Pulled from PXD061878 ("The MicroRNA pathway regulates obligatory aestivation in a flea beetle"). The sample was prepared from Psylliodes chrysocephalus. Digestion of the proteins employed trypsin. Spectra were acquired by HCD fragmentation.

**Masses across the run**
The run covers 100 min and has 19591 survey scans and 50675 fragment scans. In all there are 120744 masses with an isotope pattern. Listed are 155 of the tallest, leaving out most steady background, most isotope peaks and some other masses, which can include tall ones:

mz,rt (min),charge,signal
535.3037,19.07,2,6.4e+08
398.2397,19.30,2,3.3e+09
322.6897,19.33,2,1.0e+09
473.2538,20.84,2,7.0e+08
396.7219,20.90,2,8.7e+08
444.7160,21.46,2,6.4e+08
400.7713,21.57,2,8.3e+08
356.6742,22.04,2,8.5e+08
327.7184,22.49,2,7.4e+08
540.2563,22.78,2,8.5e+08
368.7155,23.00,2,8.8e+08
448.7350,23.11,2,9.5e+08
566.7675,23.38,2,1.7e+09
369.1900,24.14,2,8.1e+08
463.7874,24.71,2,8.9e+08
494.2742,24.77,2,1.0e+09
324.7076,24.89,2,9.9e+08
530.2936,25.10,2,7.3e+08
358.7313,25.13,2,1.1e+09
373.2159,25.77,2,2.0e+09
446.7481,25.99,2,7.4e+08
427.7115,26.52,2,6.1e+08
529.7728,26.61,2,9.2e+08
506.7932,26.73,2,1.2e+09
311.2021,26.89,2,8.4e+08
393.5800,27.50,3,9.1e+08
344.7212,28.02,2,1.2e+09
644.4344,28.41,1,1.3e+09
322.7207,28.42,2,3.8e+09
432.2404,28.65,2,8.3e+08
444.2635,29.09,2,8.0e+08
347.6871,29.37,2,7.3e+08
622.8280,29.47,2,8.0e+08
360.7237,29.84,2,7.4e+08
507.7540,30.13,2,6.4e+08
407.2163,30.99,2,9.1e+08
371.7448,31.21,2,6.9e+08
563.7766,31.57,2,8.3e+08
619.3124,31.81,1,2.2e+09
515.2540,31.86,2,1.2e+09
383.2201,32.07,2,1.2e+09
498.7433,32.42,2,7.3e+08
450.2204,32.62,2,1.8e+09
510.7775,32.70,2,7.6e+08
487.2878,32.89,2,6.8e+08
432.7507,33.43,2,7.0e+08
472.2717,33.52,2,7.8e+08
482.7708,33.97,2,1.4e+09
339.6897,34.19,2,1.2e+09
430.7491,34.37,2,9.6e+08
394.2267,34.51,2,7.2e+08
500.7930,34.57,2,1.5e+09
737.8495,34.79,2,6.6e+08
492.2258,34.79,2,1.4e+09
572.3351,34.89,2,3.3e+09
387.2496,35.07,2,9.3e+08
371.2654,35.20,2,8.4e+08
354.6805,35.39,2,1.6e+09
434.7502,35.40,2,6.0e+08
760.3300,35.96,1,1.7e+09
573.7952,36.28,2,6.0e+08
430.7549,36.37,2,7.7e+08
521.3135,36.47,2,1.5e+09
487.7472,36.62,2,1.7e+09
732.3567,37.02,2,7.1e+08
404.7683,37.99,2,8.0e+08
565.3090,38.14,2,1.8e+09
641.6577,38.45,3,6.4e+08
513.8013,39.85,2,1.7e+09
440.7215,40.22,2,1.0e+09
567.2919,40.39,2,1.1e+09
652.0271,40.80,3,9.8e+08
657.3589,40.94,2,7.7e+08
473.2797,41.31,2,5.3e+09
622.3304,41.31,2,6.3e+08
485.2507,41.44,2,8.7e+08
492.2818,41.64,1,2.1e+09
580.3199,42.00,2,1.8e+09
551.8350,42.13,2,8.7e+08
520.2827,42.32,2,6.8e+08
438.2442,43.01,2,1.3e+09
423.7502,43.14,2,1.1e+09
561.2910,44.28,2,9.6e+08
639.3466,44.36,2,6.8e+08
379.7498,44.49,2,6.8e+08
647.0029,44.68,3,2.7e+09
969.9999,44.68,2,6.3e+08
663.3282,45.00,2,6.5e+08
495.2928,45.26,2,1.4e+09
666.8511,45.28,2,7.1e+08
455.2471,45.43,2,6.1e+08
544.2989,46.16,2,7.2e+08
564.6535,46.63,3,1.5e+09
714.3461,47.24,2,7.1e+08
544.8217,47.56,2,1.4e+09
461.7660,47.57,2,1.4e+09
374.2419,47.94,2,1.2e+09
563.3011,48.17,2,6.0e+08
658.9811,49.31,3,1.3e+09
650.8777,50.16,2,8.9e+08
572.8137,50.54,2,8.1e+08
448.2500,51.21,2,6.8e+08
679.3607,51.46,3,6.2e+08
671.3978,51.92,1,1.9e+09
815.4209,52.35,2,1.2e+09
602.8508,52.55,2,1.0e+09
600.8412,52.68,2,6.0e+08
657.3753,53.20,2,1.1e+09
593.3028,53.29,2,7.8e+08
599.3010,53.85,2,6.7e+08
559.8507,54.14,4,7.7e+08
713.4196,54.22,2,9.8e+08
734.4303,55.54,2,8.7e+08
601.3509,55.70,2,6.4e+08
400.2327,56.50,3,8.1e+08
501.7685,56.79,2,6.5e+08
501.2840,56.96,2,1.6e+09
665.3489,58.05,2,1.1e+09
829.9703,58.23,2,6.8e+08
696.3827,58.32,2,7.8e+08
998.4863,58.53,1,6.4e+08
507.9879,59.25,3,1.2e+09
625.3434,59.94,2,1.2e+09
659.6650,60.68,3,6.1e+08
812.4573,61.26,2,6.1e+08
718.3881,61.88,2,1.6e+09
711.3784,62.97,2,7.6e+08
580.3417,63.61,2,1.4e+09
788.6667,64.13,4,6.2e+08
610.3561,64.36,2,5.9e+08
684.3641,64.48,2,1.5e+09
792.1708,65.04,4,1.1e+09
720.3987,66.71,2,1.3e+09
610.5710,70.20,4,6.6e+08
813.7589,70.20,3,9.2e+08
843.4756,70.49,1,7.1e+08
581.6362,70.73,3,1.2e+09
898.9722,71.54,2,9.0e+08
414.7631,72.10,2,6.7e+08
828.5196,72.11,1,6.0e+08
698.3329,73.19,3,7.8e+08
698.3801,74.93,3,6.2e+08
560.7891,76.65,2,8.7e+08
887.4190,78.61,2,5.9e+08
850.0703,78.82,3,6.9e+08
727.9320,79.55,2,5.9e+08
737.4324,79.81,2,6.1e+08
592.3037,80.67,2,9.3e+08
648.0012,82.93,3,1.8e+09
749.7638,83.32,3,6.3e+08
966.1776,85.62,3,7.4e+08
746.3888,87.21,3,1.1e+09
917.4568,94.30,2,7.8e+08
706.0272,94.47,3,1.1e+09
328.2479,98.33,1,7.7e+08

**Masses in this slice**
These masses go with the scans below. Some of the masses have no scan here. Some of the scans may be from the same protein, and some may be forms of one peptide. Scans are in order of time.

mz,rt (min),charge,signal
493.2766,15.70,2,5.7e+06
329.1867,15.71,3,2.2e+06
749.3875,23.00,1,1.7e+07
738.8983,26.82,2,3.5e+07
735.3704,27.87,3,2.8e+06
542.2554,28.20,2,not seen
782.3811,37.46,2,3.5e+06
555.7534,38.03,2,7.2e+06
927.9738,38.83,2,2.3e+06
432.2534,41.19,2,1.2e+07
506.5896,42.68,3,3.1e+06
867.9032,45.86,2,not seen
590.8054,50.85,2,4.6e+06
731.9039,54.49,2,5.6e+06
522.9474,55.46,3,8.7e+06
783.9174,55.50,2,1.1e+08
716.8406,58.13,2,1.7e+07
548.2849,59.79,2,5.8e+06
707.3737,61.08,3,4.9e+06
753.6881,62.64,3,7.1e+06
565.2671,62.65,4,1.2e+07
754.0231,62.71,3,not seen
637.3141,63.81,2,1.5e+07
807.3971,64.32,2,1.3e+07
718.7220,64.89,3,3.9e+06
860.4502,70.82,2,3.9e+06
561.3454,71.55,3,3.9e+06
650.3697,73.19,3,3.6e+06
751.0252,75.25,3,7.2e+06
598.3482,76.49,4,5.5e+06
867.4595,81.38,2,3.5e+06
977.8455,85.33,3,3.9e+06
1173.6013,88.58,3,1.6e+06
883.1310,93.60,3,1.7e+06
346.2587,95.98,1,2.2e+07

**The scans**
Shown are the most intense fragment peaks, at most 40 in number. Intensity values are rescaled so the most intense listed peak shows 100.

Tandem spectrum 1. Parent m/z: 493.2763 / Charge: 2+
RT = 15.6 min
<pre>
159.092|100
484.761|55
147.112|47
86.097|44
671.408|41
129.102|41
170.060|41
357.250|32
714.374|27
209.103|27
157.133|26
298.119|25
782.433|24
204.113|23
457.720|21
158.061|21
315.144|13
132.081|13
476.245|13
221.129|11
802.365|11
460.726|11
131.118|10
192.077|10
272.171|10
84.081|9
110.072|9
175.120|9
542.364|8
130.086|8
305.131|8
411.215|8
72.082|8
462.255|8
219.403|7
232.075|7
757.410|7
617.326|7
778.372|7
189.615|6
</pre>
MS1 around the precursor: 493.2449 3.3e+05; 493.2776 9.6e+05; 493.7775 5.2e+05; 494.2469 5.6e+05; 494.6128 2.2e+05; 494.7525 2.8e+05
Best candidate: WQEGKPIK (prob. 0.95)
Protein: Protein stunted-like (PSYICH_LOCUS6275, A0A9P0CRP8)
Explained peaks: 159.092 (W immonium), 484.761 (parent-NH3 2+), 147.112 (y1), 86.097 (L/I immonium), 671.408 (y6), 129.102 (y1-H2O), 357.250 (y3), 298.119 (b2-NH3), 782.433 (y7-NH3), 315.144 (b2), 84.081 (K-NH3 immonium), 542.364 (y5), 130.086 (y1-NH3), 411.215 (b7-H2O 2+)

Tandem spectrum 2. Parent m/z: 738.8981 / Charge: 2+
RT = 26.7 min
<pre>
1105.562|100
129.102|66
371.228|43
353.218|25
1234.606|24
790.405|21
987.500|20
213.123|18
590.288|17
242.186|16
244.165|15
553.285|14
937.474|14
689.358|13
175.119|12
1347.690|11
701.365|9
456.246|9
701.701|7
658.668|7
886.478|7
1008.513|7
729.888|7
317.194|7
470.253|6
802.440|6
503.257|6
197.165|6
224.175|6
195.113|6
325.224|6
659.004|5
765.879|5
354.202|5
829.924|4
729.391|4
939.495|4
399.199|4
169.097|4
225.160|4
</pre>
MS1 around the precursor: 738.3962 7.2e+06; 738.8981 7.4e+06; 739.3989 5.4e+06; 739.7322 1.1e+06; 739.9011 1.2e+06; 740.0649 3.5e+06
Best candidate: unknown

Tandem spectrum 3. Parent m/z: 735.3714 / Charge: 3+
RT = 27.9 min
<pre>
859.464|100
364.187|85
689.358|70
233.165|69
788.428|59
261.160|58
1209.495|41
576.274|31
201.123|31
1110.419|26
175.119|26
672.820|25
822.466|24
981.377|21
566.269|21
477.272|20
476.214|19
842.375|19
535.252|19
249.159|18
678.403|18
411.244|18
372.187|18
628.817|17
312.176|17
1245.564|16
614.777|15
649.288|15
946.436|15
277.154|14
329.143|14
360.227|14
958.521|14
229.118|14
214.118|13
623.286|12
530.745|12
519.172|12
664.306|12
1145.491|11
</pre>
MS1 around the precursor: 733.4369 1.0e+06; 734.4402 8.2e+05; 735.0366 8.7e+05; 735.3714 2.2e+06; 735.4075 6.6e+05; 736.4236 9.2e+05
Best candidate: unidentified

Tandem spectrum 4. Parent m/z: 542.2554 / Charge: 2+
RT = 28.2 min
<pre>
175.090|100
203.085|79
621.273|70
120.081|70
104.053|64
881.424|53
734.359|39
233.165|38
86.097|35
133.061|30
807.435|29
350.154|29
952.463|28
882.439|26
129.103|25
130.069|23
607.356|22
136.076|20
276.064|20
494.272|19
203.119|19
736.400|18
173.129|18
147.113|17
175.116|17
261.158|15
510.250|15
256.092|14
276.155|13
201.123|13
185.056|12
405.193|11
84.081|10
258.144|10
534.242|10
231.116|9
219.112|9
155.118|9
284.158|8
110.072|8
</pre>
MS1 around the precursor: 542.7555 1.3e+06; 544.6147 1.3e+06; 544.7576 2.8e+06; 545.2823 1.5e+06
Best candidate: MSEIFAEEK (prob. 0.85)
Explained peaks: 120.081 (F immonium), 104.053 (M immonium), 86.097 (L/I immonium), 952.463 (y8), 129.103 (y1-H2O), 147.113 (y1), 276.155 (y2), 84.081 (K-NH3 immonium), 258.144 (y2-H2O)

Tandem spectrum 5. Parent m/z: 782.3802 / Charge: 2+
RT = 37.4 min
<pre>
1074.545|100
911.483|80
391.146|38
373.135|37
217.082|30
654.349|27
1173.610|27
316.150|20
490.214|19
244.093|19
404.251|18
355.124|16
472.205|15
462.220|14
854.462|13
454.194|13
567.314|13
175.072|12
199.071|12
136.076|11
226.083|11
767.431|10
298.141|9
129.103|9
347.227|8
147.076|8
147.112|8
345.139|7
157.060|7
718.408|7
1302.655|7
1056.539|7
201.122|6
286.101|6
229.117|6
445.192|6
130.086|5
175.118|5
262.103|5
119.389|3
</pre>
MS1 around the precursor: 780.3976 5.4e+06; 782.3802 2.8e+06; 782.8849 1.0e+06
Best candidate: SSSEVYGSISYGSLK (prob. 0.99)
Protein: Probable glycerol kinase (PSYICH_LOCUS7912, A0A9P0CYW9)
Explained peaks: 1074.545 (y10), 911.483 (y9), 391.146 (b4), 373.135 (b4-H2O), 217.082 (int. SE), 654.349 (y6), 1173.610 (y11), 316.150 (int. SEV), 490.214 (b5), 244.093 (b3-H2O), 404.251 (y4), 472.205 (b5-H2O), 462.220 (a5), 854.462 (y8), 567.314 (y5), 175.072 (b2), 199.071 (int. SE-H2O), 136.076 (Y immonium), 767.431 (y7), 298.141 (int. SEV-H2O), 129.103 (y1-H2O), 347.227 (y3), 147.076 (a2), 147.112 (y1), 157.060 (b2-H2O), 1302.655 (y12), 1056.539 (y10-H2O), 201.122 (int. SI), 229.117 (int. EV), 130.086 (y1-NH3), 262.103 (b3)

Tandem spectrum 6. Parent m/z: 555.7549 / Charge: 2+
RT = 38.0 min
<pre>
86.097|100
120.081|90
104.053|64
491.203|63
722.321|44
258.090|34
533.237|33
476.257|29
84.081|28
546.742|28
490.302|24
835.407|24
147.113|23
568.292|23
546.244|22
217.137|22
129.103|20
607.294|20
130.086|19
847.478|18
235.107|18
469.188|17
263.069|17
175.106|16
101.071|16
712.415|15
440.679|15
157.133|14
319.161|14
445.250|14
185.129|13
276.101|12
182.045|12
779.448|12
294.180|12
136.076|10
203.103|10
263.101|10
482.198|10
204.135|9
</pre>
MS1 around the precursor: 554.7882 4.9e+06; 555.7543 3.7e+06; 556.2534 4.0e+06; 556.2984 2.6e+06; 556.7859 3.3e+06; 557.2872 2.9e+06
Best candidate: GSMIDMPTMK (prob. 0.99)
Protein: Citramalyl-CoA lyase, mitochondrial (PSYICH_LOCUS10455, A0A9P0D300)
Explained peaks: 86.097 (L/I immonium), 104.053 (M immonium), 491.203 (int. MIDM), 722.321 (y6), 258.090 (b3-H2O), 476.257 (y4), 84.081 (K-NH3 immonium), 835.407 (y7), 147.113 (y1), 129.103 (y1-H2O), 607.294 (y5), 130.086 (y1-NH3), 276.101 (b3)

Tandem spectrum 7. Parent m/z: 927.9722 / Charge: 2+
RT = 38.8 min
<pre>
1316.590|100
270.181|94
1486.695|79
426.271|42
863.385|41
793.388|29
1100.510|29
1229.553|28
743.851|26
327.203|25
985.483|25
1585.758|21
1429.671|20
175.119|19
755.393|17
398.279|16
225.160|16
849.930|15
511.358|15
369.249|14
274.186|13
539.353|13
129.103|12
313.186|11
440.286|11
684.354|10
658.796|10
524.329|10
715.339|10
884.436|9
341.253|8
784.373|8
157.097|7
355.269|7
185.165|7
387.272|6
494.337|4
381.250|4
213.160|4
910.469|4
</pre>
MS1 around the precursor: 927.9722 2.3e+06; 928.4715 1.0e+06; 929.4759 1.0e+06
Best candidate: GVIVGISEDTEAC(cam)HIVR (prob. 0.99)
Protein: Probable glycerol kinase (PSYICH_LOCUS7912, A0A9P0CYW9)
Explained peaks: 1316.590 (y11), 270.181 (b3), 1486.695 (y13), 426.271 (b5), 793.388 (y14 2+), 1100.510 (y9), 1229.553 (y10), 743.851 (y13 2+), 985.483 (y8), 1585.758 (y14), 1429.671 (y12), 175.119 (y1), 755.393 (y6), 398.279 (a5), 849.930 (y15 2+), 511.358 (a6), 369.249 (b4), 274.186 (y2), 539.353 (b6), 129.103 (a2), 684.354 (y5), 658.796 (y11 2+), 524.329 (y4), 715.339 (y12 2+), 884.436 (y7), 341.253 (a4), 784.373 (y14-H2O 2+), 157.097 (b2), 185.165 (int. VI-CO), 387.272 (y3), 213.160 (int. VI)

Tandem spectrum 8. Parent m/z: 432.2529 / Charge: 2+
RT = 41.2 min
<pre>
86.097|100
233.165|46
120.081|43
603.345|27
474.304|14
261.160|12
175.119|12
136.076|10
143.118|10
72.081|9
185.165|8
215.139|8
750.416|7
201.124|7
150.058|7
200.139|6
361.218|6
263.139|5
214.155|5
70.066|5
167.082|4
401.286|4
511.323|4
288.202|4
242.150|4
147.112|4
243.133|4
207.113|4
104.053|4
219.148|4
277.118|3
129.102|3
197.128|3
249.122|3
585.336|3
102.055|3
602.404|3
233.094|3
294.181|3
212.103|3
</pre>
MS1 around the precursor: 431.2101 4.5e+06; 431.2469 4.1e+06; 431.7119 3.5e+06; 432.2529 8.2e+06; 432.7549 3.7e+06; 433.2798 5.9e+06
Best candidate: LFELSVR (prob. 0.99)
Protein: Cytochrome P450 (PSYICH_LOCUS13005, A0A9P0GI85)
Explained peaks: 86.097 (L/I immonium), 233.165 (a2), 120.081 (F immonium), 603.345 (y5), 474.304 (y4), 261.160 (b2), 175.119 (y1), 72.081 (V immonium), 215.139 (int. EL-CO), 750.416 (y6), 201.124 (int. LS), 361.218 (y3), 243.133 (int. EL), 277.118 (int. FE), 249.122 (int. FE-CO), 585.336 (y5-H2O), 102.055 (E immonium)

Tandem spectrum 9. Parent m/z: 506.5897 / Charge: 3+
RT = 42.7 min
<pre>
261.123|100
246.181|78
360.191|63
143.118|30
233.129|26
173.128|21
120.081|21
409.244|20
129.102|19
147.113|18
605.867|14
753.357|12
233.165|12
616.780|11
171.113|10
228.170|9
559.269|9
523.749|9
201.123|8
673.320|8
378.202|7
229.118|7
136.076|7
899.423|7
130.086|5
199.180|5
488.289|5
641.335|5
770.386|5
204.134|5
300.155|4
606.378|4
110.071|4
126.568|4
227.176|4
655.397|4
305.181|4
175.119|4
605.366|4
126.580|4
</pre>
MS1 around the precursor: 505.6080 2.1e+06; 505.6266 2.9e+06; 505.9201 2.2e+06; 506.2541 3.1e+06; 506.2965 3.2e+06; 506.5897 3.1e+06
Best candidate: GLLDAFEEHQATGK as its M+2 isotope (prob. 0.99)
Protein: Citramalyl-CoA lyase, mitochondrial (PSYICH_LOCUS10455, A0A9P0D300)
Explained peaks: 143.118 (a2), 120.081 (F immonium), 129.102 (y1-H2O), 147.113 (y1), 753.357 (y7-NH3), 616.780 (y11 2+), 171.113 (b2), 559.269 (y10 2+), 523.749 (y9 2+), 673.320 (y12 2+), 899.423 (y8), 130.086 (y1-NH3), 641.335 (y6), 770.386 (y7), 204.134 (y2), 300.155 (int. LDA), 110.071 (H immonium), 305.181 (y3)

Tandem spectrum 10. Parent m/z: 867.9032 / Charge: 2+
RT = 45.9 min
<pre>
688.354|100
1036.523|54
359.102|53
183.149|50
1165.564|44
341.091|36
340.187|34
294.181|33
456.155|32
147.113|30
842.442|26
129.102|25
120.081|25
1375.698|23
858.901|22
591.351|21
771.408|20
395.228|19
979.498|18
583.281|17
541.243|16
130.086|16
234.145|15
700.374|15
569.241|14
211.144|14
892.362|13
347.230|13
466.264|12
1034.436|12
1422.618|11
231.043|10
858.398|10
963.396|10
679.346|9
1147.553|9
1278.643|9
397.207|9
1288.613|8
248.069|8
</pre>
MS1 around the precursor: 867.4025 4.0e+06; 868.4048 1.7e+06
Best candidate: not identified

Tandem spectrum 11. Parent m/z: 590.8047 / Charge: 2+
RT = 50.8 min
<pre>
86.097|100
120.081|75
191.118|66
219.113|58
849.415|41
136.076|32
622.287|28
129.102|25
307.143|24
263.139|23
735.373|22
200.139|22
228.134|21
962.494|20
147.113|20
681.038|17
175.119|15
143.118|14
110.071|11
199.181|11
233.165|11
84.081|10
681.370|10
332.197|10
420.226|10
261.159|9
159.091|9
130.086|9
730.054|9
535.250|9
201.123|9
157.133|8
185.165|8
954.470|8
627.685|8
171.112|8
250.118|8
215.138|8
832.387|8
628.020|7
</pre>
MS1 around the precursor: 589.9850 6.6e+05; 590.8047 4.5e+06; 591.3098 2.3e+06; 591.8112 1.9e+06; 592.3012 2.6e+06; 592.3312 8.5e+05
Best candidate: AFINLSDIC(cam)K (prob. 0.99)
Protein: Citramalyl-CoA lyase, mitochondrial (PSYICH_LOCUS10455, A0A9P0D300)
Explained peaks: 86.097 (L/I immonium), 120.081 (F immonium), 191.118 (a2), 219.113 (b2), 849.415 (y7), 622.287 (y5), 129.102 (y1-H2O), 307.143 (y2), 735.373 (y6), 200.139 (int. IN-CO), 228.134 (int. IN), 962.494 (y8), 147.113 (y1), 233.165 (int. FI-CO), 84.081 (K-NH3 immonium), 332.197 (b3), 420.226 (y3), 261.159 (int. FI), 130.086 (y1-NH3), 535.250 (y4), 201.123 (int. LS), 832.387 (y7-NH3)

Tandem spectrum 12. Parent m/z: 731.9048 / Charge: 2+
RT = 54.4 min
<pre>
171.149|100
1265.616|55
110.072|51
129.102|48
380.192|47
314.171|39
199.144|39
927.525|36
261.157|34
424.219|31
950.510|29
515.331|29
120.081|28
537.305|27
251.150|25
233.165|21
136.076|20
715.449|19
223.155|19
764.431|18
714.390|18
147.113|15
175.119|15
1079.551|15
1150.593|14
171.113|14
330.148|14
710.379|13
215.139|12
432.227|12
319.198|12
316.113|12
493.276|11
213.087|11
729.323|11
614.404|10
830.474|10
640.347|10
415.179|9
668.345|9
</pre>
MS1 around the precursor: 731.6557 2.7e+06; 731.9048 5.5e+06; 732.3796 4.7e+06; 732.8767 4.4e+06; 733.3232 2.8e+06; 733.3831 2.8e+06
Best candidate: MPTTGTFKPTIGIV (prob. 0.25)
Protein: Molybdenum cofactor biosynthesis protein 1 (PSYICH_LOCUS13744, A0A9P0GKZ0), if the peptide is right
Explained peaks: 120.081 (F immonium), 330.148 (b3)
Likely interfering peptide: VVDAEWNILYNK [z=2] - 147.113 (y1), 199.144 (b2), 261.157 (y2), 314.171 (b3), 424.219 (y3), 537.305 (y4), 764.431 (y6), 950.510 (y7), 1079.551 (y8), 1150.593 (y9), 1265.616 (y10)

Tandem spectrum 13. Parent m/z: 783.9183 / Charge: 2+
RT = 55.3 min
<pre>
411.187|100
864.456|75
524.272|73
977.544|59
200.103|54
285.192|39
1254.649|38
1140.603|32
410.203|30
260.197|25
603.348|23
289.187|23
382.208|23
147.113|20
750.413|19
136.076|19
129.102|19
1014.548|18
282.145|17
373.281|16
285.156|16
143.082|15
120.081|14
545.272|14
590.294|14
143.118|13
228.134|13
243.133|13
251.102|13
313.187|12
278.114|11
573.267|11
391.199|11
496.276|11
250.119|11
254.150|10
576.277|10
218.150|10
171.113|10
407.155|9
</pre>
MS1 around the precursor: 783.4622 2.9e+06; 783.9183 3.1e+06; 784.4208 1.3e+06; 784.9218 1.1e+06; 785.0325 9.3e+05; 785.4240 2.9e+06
Best candidate: AAGLNYINFSNIAAK (prob. 0.99)
Protein: Protein stunted-like (PSYICH_LOCUS6275, A0A9P0CRP8)
Explained peaks: 864.456 (y8), 977.544 (y9), 200.103 (b3), 285.192 (a4), 1254.649 (y11), 1140.603 (y10), 410.203 (b5-NH3), 603.348 (y6), 289.187 (y3), 147.113 (y1), 750.413 (y7), 136.076 (Y immonium), 129.102 (y1-H2O), 285.156 (int. GLN), 143.082 (b2), 120.081 (F immonium), 590.294 (b6), 143.118 (int. GL-CO), 228.134 (int. LN), 313.187 (b4), 278.114 (int. NY), 573.267 (b6-NH3), 391.199 (int. LNY), 250.119 (int. NY-CO), 218.150 (y2), 171.113 (int. GL)

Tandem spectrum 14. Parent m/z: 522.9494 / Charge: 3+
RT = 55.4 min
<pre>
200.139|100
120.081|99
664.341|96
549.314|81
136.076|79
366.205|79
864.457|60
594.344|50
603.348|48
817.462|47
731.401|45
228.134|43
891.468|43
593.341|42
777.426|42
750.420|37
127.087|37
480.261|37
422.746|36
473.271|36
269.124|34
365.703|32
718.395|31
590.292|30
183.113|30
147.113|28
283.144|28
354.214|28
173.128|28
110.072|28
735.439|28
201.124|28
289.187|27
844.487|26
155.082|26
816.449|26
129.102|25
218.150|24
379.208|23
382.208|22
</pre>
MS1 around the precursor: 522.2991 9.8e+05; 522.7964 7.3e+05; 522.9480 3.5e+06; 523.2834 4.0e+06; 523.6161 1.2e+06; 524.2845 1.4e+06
Same neutral mass as scan 13, in a different charge state and at about the same time. Shared peaks include scan 13's b6, y1, y2, y3, y6, y7 and y8.
Best candidate: AAGLNYINFSNIAAK (prob. 0.99)
Protein: Protein stunted-like (PSYICH_LOCUS6275, A0A9P0CRP8)
Explained peaks: 200.139 (y2-H2O), 120.081 (F immonium), 136.076 (Y immonium), 864.457 (y8), 603.348 (y6), 750.420 (y7), 590.292 (b6), 147.113 (y1), 201.124 (y2-NH3), 289.187 (y3), 129.102 (y1-H2O), 218.150 (y2)

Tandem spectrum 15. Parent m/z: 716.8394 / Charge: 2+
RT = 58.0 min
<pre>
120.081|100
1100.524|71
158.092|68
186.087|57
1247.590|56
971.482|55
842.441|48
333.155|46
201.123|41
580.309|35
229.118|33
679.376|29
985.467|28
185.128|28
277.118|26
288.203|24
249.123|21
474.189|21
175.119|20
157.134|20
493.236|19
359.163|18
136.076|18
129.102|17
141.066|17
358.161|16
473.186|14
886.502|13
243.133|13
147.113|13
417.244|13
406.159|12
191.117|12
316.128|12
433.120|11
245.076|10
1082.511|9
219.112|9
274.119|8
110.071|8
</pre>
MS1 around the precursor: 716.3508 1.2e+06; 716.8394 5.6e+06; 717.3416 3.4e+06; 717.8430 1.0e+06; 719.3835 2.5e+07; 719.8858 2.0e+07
Best candidate: IAFDPSSFTMTSK as its M+1 isotope (prob. 0.40)
Protein: Cytochrome P450 (PSYICH_LOCUS13005, A0A9P0GI85), if the peptide is right
Explained peaks: 120.081 (F immonium), 985.467 (y9), 185.128 (b2), 157.134 (a2), 493.236 (y9 2+), 129.102 (y1-H2O), 147.113 (y1)

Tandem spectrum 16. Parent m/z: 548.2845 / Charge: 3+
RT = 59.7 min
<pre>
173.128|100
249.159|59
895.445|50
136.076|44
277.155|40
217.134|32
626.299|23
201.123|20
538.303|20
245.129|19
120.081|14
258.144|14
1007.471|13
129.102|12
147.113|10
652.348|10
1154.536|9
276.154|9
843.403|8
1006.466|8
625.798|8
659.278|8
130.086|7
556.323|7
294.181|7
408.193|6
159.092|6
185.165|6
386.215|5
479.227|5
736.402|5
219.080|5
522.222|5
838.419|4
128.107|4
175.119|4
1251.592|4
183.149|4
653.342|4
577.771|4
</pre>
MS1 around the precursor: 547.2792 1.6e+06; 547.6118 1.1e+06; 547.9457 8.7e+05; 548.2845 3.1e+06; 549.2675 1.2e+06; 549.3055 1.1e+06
Best candidate: IYIPFYALHMDEK as its M+3 isotope (prob. 0.90)
Protein: Cytochrome P450 (PSYICH_LOCUS13005, A0A9P0GI85)
Explained peaks: 249.159 (a2), 136.076 (Y immonium), 277.155 (b2), 626.299 (y10 2+ isotope), 120.081 (F immonium), 258.144 (y2-H2O), 1007.471 (y8 isotope), 129.102 (y1-H2O), 147.113 (y1), 276.154 (y2), 843.403 (y7), 1006.466 (y8), 625.798 (y10 2+), 659.278 (y5), 130.086 (y1-NH3), 408.193 (int. PFY), 479.227 (int. PFYA), 522.222 (y4)

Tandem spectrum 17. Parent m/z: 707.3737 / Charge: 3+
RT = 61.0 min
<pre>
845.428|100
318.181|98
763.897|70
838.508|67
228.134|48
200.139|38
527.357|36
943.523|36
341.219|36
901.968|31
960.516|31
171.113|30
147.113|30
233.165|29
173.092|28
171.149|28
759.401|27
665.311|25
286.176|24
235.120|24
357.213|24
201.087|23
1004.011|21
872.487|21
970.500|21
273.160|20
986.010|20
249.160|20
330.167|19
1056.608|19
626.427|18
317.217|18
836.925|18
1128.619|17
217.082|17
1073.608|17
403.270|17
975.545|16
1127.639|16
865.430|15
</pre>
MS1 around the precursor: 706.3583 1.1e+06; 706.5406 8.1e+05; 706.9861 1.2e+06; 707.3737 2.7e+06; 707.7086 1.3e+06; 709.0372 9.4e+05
Best candidate: IGFLYGTYETHPDVPLGIK (prob. 0.99)
Protein: Nuclear protein localization protein 4 homolog (PSYICH_LOCUS10358, A0A9P0GGH8)
Explained peaks: 845.428 (y15 2+), 318.181 (b3), 763.897 (y14 2+), 838.508 (y8), 527.357 (y5), 901.968 (y16 2+), 171.113 (b2), 147.113 (y1), 235.120 (int. HP), 1004.011 (y18 2+), 626.427 (y6), 317.217 (y3), 836.925 (y15-NH3 2+)

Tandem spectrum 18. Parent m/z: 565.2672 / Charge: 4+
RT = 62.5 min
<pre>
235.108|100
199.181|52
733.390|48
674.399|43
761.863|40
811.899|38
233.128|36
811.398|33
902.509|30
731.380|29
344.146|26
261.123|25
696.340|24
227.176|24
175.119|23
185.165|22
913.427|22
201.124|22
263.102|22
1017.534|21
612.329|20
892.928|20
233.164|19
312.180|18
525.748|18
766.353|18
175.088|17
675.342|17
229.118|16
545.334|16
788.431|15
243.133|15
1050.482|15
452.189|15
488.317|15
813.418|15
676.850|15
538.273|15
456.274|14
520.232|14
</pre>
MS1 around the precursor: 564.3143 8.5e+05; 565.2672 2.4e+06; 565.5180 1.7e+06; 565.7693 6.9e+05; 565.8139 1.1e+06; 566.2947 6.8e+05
Best candidate: DFNPYVMLEVHFNNPEHR (prob. 0.99)
Protein: DOMON domain-containing protein (PSYICH_LOCUS10086, A0A9P0D3Q2)
Explained peaks: 235.108 (a2), 761.863 (y12 2+), 811.899 (y13 2+ isotope), 811.398 (y13 2+), 261.123 (y4-NH3 2+), 696.340 (y11 2+), 175.119 (y1), 913.427 (y7), 263.102 (b2), 892.928 (y14 2+), 312.180 (y2), 525.748 (y8 2+), 766.353 (y6), 1050.482 (y8), 538.273 (y4)

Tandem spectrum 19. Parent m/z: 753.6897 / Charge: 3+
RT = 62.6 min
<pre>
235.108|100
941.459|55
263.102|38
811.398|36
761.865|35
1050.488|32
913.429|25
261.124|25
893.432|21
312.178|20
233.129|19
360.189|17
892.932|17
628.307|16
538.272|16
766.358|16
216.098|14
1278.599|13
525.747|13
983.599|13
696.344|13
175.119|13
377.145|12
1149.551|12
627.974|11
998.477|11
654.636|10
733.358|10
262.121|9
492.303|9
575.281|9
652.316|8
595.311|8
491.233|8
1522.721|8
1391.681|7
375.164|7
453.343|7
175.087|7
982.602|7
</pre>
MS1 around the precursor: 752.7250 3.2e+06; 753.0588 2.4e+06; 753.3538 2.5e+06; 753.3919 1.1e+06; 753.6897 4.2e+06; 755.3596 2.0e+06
Best candidate: DFNPYVMLEVHFNNPEHR as its M+1 isotope (prob. 0.99)
Protein: DOMON domain-containing protein (PSYICH_LOCUS10086, A0A9P0D3Q2)
Explained peaks: 235.108 (a2), 941.459 (y15 2+), 263.102 (b2), 811.398 (y13 2+), 761.865 (y12 2+), 1050.488 (y8), 913.429 (y7), 261.124 (y4-NH3 2+), 893.432 (y14 2+ isotope), 312.178 (y2), 360.189 (int. PYV), 892.932 (y14 2+), 628.307 (y15 3+ isotope), 538.272 (y4), 766.358 (y6), 1278.599 (y10), 525.747 (y8 2+), 696.344 (y11 2+), 175.119 (y1), 377.145 (b3), 1149.551 (y9), 627.974 (y15 3+), 998.477 (y16 2+), 733.358 (int. PYVMLE), 262.121 (int. FN), 575.281 (y9 2+), 652.316 (y5), 491.233 (int. PYVM), 1522.721 (y12), 1391.681 (y11), 375.164 (int. NPY)

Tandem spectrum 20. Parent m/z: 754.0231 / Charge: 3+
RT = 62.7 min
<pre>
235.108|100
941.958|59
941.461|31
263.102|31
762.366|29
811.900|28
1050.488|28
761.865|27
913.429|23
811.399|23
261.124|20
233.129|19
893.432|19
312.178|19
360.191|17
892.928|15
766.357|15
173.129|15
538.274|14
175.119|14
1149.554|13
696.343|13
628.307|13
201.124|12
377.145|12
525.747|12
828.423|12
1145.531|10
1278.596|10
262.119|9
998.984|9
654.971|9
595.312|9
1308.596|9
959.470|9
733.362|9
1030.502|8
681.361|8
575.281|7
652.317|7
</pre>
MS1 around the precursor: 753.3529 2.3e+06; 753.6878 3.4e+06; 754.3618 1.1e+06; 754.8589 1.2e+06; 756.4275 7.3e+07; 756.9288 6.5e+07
Best candidate: DFNPYVMLEVHFNNPEHR as its M+2 isotope (prob. 0.99)
Protein: DOMON domain-containing protein (PSYICH_LOCUS10086, A0A9P0D3Q2)
Explained peaks: 235.108 (a2), 941.958 (y15 2+ isotope), 941.461 (y15 2+), 263.102 (b2), 762.366 (y12 2+ isotope), 811.900 (y13 2+ isotope), 1050.488 (y8), 761.865 (y12 2+), 913.429 (y7), 811.399 (y13 2+), 261.124 (y4-NH3 2+), 893.432 (y14 2+ isotope), 312.178 (y2), 360.191 (int. PYV), 892.928 (y14 2+), 766.357 (y6), 538.274 (y4), 175.119 (y1), 1149.554 (y9), 696.343 (y11 2+), 377.145 (b3), 525.747 (y8 2+), 1278.596 (y10), 262.119 (int. FN), 733.362 (int. PYVMLE), 575.281 (y9 2+), 652.317 (y5)

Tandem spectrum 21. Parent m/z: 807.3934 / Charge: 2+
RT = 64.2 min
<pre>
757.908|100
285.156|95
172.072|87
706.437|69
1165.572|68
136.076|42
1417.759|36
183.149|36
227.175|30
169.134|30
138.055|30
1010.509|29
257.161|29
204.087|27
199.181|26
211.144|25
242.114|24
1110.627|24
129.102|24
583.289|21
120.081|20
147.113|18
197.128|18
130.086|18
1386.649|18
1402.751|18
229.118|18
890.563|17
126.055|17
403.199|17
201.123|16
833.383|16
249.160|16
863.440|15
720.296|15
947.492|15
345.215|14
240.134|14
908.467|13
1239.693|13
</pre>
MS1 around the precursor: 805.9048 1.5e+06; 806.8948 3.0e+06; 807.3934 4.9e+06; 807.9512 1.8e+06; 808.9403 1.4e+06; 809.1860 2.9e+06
Best candidate: GNLYPADYC(cam)LLWK as its M+1 isotope (prob. 0.60)
Protein: DOMON domain-containing protein (PSYICH_LOCUS10086, A0A9P0D3Q2), if the peptide is right
Explained peaks: 285.156 (b3), 172.072 (b2), 1165.572 (y9), 136.076 (Y immonium), 257.161 (a3), 129.102 (y1-H2O), 583.289 (y9 2+), 147.113 (y1), 130.086 (y1-NH3)

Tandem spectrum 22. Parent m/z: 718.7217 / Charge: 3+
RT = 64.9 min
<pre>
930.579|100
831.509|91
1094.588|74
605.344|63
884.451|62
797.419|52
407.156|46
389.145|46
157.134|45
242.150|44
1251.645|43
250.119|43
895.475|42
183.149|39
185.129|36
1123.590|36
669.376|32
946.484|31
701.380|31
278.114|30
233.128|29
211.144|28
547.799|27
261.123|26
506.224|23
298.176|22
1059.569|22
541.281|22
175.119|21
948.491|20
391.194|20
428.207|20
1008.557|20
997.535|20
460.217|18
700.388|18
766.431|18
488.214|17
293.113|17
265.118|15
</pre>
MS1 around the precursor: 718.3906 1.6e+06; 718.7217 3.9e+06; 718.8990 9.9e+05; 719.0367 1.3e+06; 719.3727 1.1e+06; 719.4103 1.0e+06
Best candidate: NYLKPLC(cam)GLPLSPYFSGVK as its M+1 isotope (prob. 0.90)
Protein: Probable glycerol kinase (PSYICH_LOCUS7912, A0A9P0CYW9)
Explained peaks: 1094.588 (y10), 884.451 (y8), 797.419 (y7), 250.119 (a2), 946.484 (b8), 278.114 (b2), 547.799 (y10 2+), 298.176 (int. PLS), 1059.569 (b9), 541.281 (int. PLC(cam)GL), 391.194 (b3), 997.535 (y9)

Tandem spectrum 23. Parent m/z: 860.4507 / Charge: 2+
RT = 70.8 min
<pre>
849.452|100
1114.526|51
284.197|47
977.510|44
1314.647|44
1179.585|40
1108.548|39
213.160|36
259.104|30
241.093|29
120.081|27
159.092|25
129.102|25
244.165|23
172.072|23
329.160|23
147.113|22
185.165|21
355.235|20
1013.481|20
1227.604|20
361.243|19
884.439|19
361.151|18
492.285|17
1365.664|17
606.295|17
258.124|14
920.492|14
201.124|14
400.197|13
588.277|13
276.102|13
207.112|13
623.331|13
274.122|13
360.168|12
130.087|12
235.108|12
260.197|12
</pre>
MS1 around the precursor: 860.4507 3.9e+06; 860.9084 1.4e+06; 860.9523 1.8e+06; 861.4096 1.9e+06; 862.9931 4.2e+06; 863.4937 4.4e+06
Best candidate: VLAAWAMGAPPFTYPK (prob. 0.99)
Protein: DOMON domain-containing protein (PSYICH_LOCUS10086, A0A9P0D3Q2)
Explained peaks: 849.452 (y7), 284.197 (b3), 977.510 (y9), 1179.585 (y11), 1108.548 (y10), 213.160 (b2), 120.081 (F immonium), 159.092 (W immonium), 129.102 (y1-H2O), 244.165 (y2), 329.160 (int. AAW), 147.113 (y1), 185.165 (a2), 355.235 (b4), 1365.664 (y12), 606.295 (int. PPFTY), 258.124 (int. AW), 920.492 (y8), 400.197 (int. AAWA), 130.087 (y1-NH3)

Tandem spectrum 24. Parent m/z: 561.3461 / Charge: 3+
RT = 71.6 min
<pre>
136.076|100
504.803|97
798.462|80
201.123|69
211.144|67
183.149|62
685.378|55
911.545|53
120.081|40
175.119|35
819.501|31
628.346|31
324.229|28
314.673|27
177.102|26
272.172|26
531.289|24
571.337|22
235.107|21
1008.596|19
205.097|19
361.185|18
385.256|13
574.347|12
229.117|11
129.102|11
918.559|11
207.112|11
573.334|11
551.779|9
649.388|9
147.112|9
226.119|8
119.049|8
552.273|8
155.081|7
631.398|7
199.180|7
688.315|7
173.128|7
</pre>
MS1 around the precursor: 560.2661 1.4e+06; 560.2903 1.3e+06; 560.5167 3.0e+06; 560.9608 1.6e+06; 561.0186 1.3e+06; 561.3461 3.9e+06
Best candidate: LYKRLPILNWLPR (prob. 0.99)
Protein: Sodium-independent sulfate anion transporter (PSYICH_LOCUS13805, A0A9P0GJW0)
Explained peaks: 136.076 (Y immonium), 504.803 (y8 2+), 798.462 (y6), 211.144 (int. LP), 183.149 (int. LP-CO), 685.378 (y5), 911.545 (y7), 175.119 (y1), 324.229 (int. LPI), 272.172 (y2), 571.337 (y4), 1008.596 (y8), 385.256 (y3), 649.388 (b10 2+)

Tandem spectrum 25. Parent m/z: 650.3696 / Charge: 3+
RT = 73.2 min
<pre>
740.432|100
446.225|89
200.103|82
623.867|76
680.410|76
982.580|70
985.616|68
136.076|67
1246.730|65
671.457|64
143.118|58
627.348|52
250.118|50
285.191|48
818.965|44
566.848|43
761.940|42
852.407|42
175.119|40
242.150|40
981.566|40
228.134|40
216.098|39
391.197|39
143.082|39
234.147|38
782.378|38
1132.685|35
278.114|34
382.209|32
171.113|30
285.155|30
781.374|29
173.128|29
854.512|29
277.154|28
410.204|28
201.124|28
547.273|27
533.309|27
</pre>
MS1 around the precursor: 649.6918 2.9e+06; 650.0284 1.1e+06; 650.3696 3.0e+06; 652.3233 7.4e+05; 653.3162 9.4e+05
Against scan 14, this peptide measures about 382.26 Da heavier. Moved by the same mass: that scan's y3 to 671.457 (y6 here), y6 to 985.616 (y9 here), y7 to 1132.685 (y10 here), y8 to 1246.730 (y11 here).
Best candidate: AAGLNYINFSNIAAKLLR (prob. 0.99)
Protein: Protein stunted-like (PSYICH_LOCUS6275, A0A9P0CRP8)
Explained peaks: 200.103 (b3), 623.867 (y11 2+), 680.410 (y12 2+), 985.616 (y9), 136.076 (Y immonium), 1246.730 (y11), 671.457 (y6), 143.118 (int. GL-CO), 250.118 (int. NY-CO), 818.965 (y14 2+), 566.848 (y10 2+), 761.940 (y13 2+), 175.119 (y1), 242.150 (int. AGL), 228.134 (int. LN), 391.197 (int. LNY), 143.082 (b2), 1132.685 (y10), 278.114 (int. NY), 171.113 (int. GL), 285.155 (int. GLN), 277.154 (int. YI), 410.204 (b5-NH3)

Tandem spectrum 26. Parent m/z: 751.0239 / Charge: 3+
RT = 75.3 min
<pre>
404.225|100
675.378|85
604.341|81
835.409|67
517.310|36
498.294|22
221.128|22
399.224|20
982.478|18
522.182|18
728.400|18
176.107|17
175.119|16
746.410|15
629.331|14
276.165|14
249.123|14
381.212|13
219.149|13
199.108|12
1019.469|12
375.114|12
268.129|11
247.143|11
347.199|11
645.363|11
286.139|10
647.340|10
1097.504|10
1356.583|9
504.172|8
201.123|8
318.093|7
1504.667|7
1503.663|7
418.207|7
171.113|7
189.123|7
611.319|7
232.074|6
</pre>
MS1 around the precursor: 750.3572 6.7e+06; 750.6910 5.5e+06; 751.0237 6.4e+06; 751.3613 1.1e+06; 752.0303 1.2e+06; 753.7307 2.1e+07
Best candidate: FTPTSLVFGSDDFC(cam)ASIGATR as its M+2 isotope (prob. 0.99)
Protein: Citramalyl-CoA lyase, mitochondrial (PSYICH_LOCUS10455, A0A9P0D300)
Explained peaks: 404.225 (y4), 675.378 (y7), 604.341 (y6), 835.409 (y8), 517.310 (y5), 498.294 (int. PTSLV), 221.128 (a2), 399.224 (int. PTSL), 982.478 (y9), 728.400 (b7-H2O), 175.119 (y1), 746.410 (b7), 629.331 (b6-H2O), 276.165 (y2), 249.123 (b2), 219.149 (int. VF-CO), 199.108 (int. TP), 375.114 (int. GSDD), 268.129 (int. PTS-H2O), 247.143 (int. VF), 645.363 (int. PTSLVF), 286.139 (int. PTS), 647.340 (b6), 1097.504 (y10), 1356.583 (y13), 201.123 (int. SL), 318.093 (int. SDD), 1504.667 (y14 isotope), 1503.663 (y14), 418.207 (y8 2+), 171.113 (int. IG), 232.074 (int. C(cam)A)

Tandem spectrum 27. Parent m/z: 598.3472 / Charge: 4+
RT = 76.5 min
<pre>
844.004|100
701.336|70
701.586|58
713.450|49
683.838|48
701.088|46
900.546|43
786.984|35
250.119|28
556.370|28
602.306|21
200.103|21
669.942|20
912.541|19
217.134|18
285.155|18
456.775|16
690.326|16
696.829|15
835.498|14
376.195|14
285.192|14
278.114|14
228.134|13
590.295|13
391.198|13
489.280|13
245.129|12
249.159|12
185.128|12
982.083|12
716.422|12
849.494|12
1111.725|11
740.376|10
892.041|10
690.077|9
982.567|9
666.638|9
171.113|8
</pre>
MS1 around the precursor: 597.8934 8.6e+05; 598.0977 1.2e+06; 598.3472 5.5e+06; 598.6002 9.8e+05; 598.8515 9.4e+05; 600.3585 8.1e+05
Best candidate: AAGLNYINFSNIAAKLLRQALK as its M+1 isotope (prob. 0.90)
Protein: Protein stunted-like (PSYICH_LOCUS6275, A0A9P0CRP8)
Explained peaks: 844.004 (y15 2+), 713.450 (y13 2+), 900.546 (y16 2+), 786.984 (y14 2+), 556.370 (y10 2+), 200.103 (b3), 669.942 (y12 2+), 285.155 (int. GLN), 835.498 (y15-NH3 2+), 590.295 (b6), 391.198 (int. LNY), 982.083 (y17 2+), 1111.725 (y10), 892.041 (y16-NH3 2+)

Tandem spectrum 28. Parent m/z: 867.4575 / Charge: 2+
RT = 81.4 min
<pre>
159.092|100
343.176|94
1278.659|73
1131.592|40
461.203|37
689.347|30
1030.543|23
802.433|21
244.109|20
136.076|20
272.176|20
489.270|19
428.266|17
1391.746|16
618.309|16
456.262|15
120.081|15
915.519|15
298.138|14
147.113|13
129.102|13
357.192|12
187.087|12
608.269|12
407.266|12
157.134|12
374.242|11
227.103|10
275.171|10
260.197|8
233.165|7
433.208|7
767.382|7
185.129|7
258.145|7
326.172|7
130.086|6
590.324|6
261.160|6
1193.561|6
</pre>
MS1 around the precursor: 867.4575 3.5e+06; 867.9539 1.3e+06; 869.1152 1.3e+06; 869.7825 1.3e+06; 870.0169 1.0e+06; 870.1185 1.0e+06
Best candidate: VGWIFTDLLAEDVQK (prob. 0.99)
Protein: Nuclear protein localization protein 4 homolog (PSYICH_LOCUS10358, A0A9P0GGH8)
Explained peaks: 159.092 (W immonium), 343.176 (b3), 1278.659 (y11), 1131.592 (y10), 689.347 (y6), 1030.543 (y9), 802.433 (y7), 244.109 (int. GW), 489.270 (y4), 428.266 (a4), 1391.746 (y12), 618.309 (y5), 456.262 (b4), 120.081 (F immonium), 915.519 (y8), 147.113 (y1), 129.102 (a2), 357.192 (int. GWI), 157.134 (int. LA-CO), 374.242 (y3), 275.171 (y2), 233.165 (int. IF-CO), 185.129 (int. LA), 258.145 (y2-NH3), 130.086 (y1-NH3), 261.160 (int. IF)

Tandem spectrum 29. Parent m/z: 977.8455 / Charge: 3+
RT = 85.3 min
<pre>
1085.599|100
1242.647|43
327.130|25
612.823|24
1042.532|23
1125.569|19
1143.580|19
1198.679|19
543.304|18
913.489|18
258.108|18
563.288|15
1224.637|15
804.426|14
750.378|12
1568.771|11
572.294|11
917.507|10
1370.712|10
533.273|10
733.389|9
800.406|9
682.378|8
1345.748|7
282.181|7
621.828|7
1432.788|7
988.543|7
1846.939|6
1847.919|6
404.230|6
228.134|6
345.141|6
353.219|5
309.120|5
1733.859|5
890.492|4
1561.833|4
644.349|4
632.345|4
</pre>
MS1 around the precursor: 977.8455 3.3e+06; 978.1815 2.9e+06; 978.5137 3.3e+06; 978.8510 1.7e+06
Best candidate: (pyro)-QVIHPNQIETVQESFLPALATVEWAK (prob. 0.99)
Protein: Citramalyl-CoA lyase, mitochondrial (PSYICH_LOCUS10455, A0A9P0D300)
Explained peaks: 1085.599 (y10), 1242.647 (b11), 327.130 (int. QES-H2O), 612.823 (b11-H2O 2+), 1042.532 (b9), 1125.569 (b10-H2O), 1143.580 (b10), 1198.679 (y11), 543.304 (y10 2+), 913.489 (b8), 258.108 (int. QE), 563.288 (b10-H2O 2+), 1224.637 (b11-H2O), 804.426 (y7), 750.378 (b13 2+), 1568.771 (b14-H2O), 572.294 (b10 2+), 917.507 (y8), 1370.712 (b12), 533.273 (y4), 733.389 (y6), 800.406 (b7), 1345.748 (y12), 282.181 (int. LPA), 621.828 (b11 2+), 1432.788 (y13), 988.543 (y9), 1846.939 (b16), 404.230 (y3), 228.134 (int. VQ), 345.141 (int. QES), 353.219 (int. PALA), 1733.859 (b15), 1561.833 (y14), 632.345 (y5)

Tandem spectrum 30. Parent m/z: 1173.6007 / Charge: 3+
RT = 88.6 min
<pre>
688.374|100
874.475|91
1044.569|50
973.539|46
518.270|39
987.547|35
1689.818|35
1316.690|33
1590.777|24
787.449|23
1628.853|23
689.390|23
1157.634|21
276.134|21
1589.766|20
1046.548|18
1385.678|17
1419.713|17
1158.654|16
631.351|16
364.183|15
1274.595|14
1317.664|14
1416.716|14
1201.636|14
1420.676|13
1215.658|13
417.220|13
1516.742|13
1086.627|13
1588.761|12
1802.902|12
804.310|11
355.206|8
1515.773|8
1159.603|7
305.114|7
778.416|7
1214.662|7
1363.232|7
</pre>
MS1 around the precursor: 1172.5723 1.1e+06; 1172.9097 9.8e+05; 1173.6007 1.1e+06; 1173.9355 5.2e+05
Best candidate: IVESC(cam)IENTIDKLISLGGC(cam)VDDIVSVGITNQR as its M+1 isotope (prob. 0.90)
Protein: Probable glycerol kinase (PSYICH_LOCUS7912, A0A9P0CYW9)
Explained peaks: 688.374 (y6), 874.475 (y8), 973.539 (y9), 518.270 (y4), 1689.818 (y16), 1316.690 (y12), 787.449 (y7), 1628.853 (b14), 1385.678 (b12-NH3), 631.351 (y5), 1274.595 (b11), 417.220 (y3), 1086.627 (y10), 1802.902 (y17), 1515.773 (b13)

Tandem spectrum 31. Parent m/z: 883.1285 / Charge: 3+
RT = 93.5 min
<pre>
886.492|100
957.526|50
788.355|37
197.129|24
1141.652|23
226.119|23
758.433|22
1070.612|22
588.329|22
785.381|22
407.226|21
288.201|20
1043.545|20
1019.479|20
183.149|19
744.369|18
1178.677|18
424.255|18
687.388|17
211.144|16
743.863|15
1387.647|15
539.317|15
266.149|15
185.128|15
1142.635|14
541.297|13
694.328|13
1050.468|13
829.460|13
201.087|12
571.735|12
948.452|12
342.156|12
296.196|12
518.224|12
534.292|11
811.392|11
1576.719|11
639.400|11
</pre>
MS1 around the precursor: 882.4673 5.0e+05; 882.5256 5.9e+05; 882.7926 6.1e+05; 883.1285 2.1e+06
Best candidate: FGPDTPAVYALEGSVAIAGAAVNWLR as its M+2 isotope (prob. 0.99)
Protein: Probable glycerol kinase (PSYICH_LOCUS7912, A0A9P0CYW9)
Explained peaks: 886.492 (y8), 957.526 (y9), 1141.652 (y11), 758.433 (y6), 1070.612 (y10), 588.329 (y4), 785.381 (b8), 288.201 (y2), 1019.479 (b10), 687.388 (y5), 1387.647 (b14-H2O), 185.128 (int. AL), 829.460 (y7), 948.452 (b9), 518.224 (b5)

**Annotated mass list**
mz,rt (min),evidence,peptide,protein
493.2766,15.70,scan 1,WQEGKPIK,Protein stunted-like (A0A9P0CRP8)
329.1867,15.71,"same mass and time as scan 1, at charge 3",WQEGKPIK,Protein stunted-like (A0A9P0CRP8)
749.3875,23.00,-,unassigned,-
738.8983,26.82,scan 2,unassigned,-
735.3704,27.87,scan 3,unassigned,-
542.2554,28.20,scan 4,MSEIFAEEK,-
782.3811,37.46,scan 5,SSSEVYGSISYGSLK,Probable glycerol kinase (A0A9P0CYW9)
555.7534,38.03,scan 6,GSMIDMPTMK,"Citramalyl-CoA lyase, mitochondrial (A0A9P0D300)"
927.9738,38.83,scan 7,GVIVGISEDTEAC(cam)HIVR,Probable glycerol kinase (A0A9P0CYW9)
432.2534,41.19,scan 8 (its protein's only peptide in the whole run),LFELSVR,Cytochrome P450 (A0A9P0GI85) (rests on one peptide)
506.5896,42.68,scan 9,GLLDAFEEHQATGK as its M+2 isotope,"Citramalyl-CoA lyase, mitochondrial (A0A9P0D300)"
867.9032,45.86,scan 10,unassigned,-
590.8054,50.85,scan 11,AFINLSDIC(cam)K,"Citramalyl-CoA lyase, mitochondrial (A0A9P0D300)"
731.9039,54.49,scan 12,MPTTGTFKPTIGIV (only a guess),"Molybdenum cofactor biosynthesis protein 1 (A0A9P0GKZ0), if the peptide is right"
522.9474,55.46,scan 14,AAGLNYINFSNIAAK,Protein stunted-like (A0A9P0CRP8)
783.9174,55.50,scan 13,AAGLNYINFSNIAAK,Protein stunted-like (A0A9P0CRP8)
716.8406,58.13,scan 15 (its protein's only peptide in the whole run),IAFDPSSFTMTSK as its M+1 isotope (only a guess),"Cytochrome P450 (A0A9P0GI85), if the peptide is right (rests on one peptide)"
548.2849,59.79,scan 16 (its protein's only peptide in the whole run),IYIPFYALHMDEK as its M+3 isotope,Cytochrome P450 (A0A9P0GI85) (rests on one peptide)
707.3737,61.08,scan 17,IGFLYGTYETHPDVPLGIK,Nuclear protein localization protein 4 homolog (A0A9P0GGH8)
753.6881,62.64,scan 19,DFNPYVMLEVHFNNPEHR as its M+1 isotope,DOMON domain-containing protein (A0A9P0D3Q2)
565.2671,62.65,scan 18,DFNPYVMLEVHFNNPEHR,DOMON domain-containing protein (A0A9P0D3Q2)
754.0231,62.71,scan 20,DFNPYVMLEVHFNNPEHR as its M+2 isotope,DOMON domain-containing protein (A0A9P0D3Q2)
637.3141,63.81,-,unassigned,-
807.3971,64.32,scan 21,GNLYPADYC(cam)LLWK as its M+1 isotope (uncertain),"DOMON domain-containing protein (A0A9P0D3Q2), if the peptide is right"
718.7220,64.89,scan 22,NYLKPLC(cam)GLPLSPYFSGVK as its M+1 isotope,Probable glycerol kinase (A0A9P0CYW9)
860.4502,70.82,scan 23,VLAAWAMGAPPFTYPK,DOMON domain-containing protein (A0A9P0D3Q2)
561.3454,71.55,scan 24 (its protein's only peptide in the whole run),LYKRLPILNWLPR,Sodium-independent sulfate anion transporter (A0A9P0GJW0) (rests on one peptide)
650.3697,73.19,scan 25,AAGLNYINFSNIAAKLLR,Protein stunted-like (A0A9P0CRP8)
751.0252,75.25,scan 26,FTPTSLVFGSDDFC(cam)ASIGATR as its M+2 isotope,"Citramalyl-CoA lyase, mitochondrial (A0A9P0D300)"
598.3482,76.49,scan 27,AAGLNYINFSNIAAKLLRQALK as its M+1 isotope,Protein stunted-like (A0A9P0CRP8)
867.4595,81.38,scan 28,VGWIFTDLLAEDVQK,Nuclear protein localization protein 4 homolog (A0A9P0GGH8)
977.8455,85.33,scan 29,(pyro)-QVIHPNQIETVQESFLPALATVEWAK,"Citramalyl-CoA lyase, mitochondrial (A0A9P0D300)"
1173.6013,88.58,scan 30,IVESC(cam)IENTIDKLISLGGC(cam)VDDIVSVGITNQR as its M+1 isotope,Probable glycerol kinase (A0A9P0CYW9)
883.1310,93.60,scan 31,FGPDTPAVYALEGSVAIAGAAVNWLR as its M+2 isotope,Probable glycerol kinase (A0A9P0CYW9)
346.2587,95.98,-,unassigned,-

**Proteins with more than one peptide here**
- Scans 1, 13, 14, 25 and 27: 4 peptides of Protein stunted-like (PSYICH_LOCUS6275, A0A9P0CRP8). These scans cover residues 6-27 and 47-54 of its 58 residues.
- Scans 5, 7, 22, 30 and 31: 5 peptides of Probable glycerol kinase (PSYICH_LOCUS7912, A0A9P0CYW9). These scans cover residues 55-86, 130-148, 230-244, 303-328 and 375-391 of its 510 residues.
- Scans 6, 9, 11, 26 and 29: 5 peptides of Citramalyl-CoA lyase, mitochondrial (PSYICH_LOCUS10455, A0A9P0D300). These scans cover residues 161-170, 181-201, 256-295 and 302-311 of its 328 residues.
- Scans 8 and 16: 2 peptides of Cytochrome P450 (PSYICH_LOCUS13005, A0A9P0GI85). These scans cover residues 212-218 and 400-412 of its 505 residues. Scan 15 may belong here too.
- Scans 17 and 28: 2 peptides of Nuclear protein localization protein 4 homolog (PSYICH_LOCUS10358, A0A9P0GGH8). These scans cover residues 266-284 and 325-339 of its 633 residues.
- Scans 18, 19, 20 and 23: 2 peptides of DOMON domain-containing protein (PSYICH_LOCUS10086, A0A9P0D3Q2). These scans cover residues 285-300 and 310-327 of its 587 residues. Scan 21 may belong here too.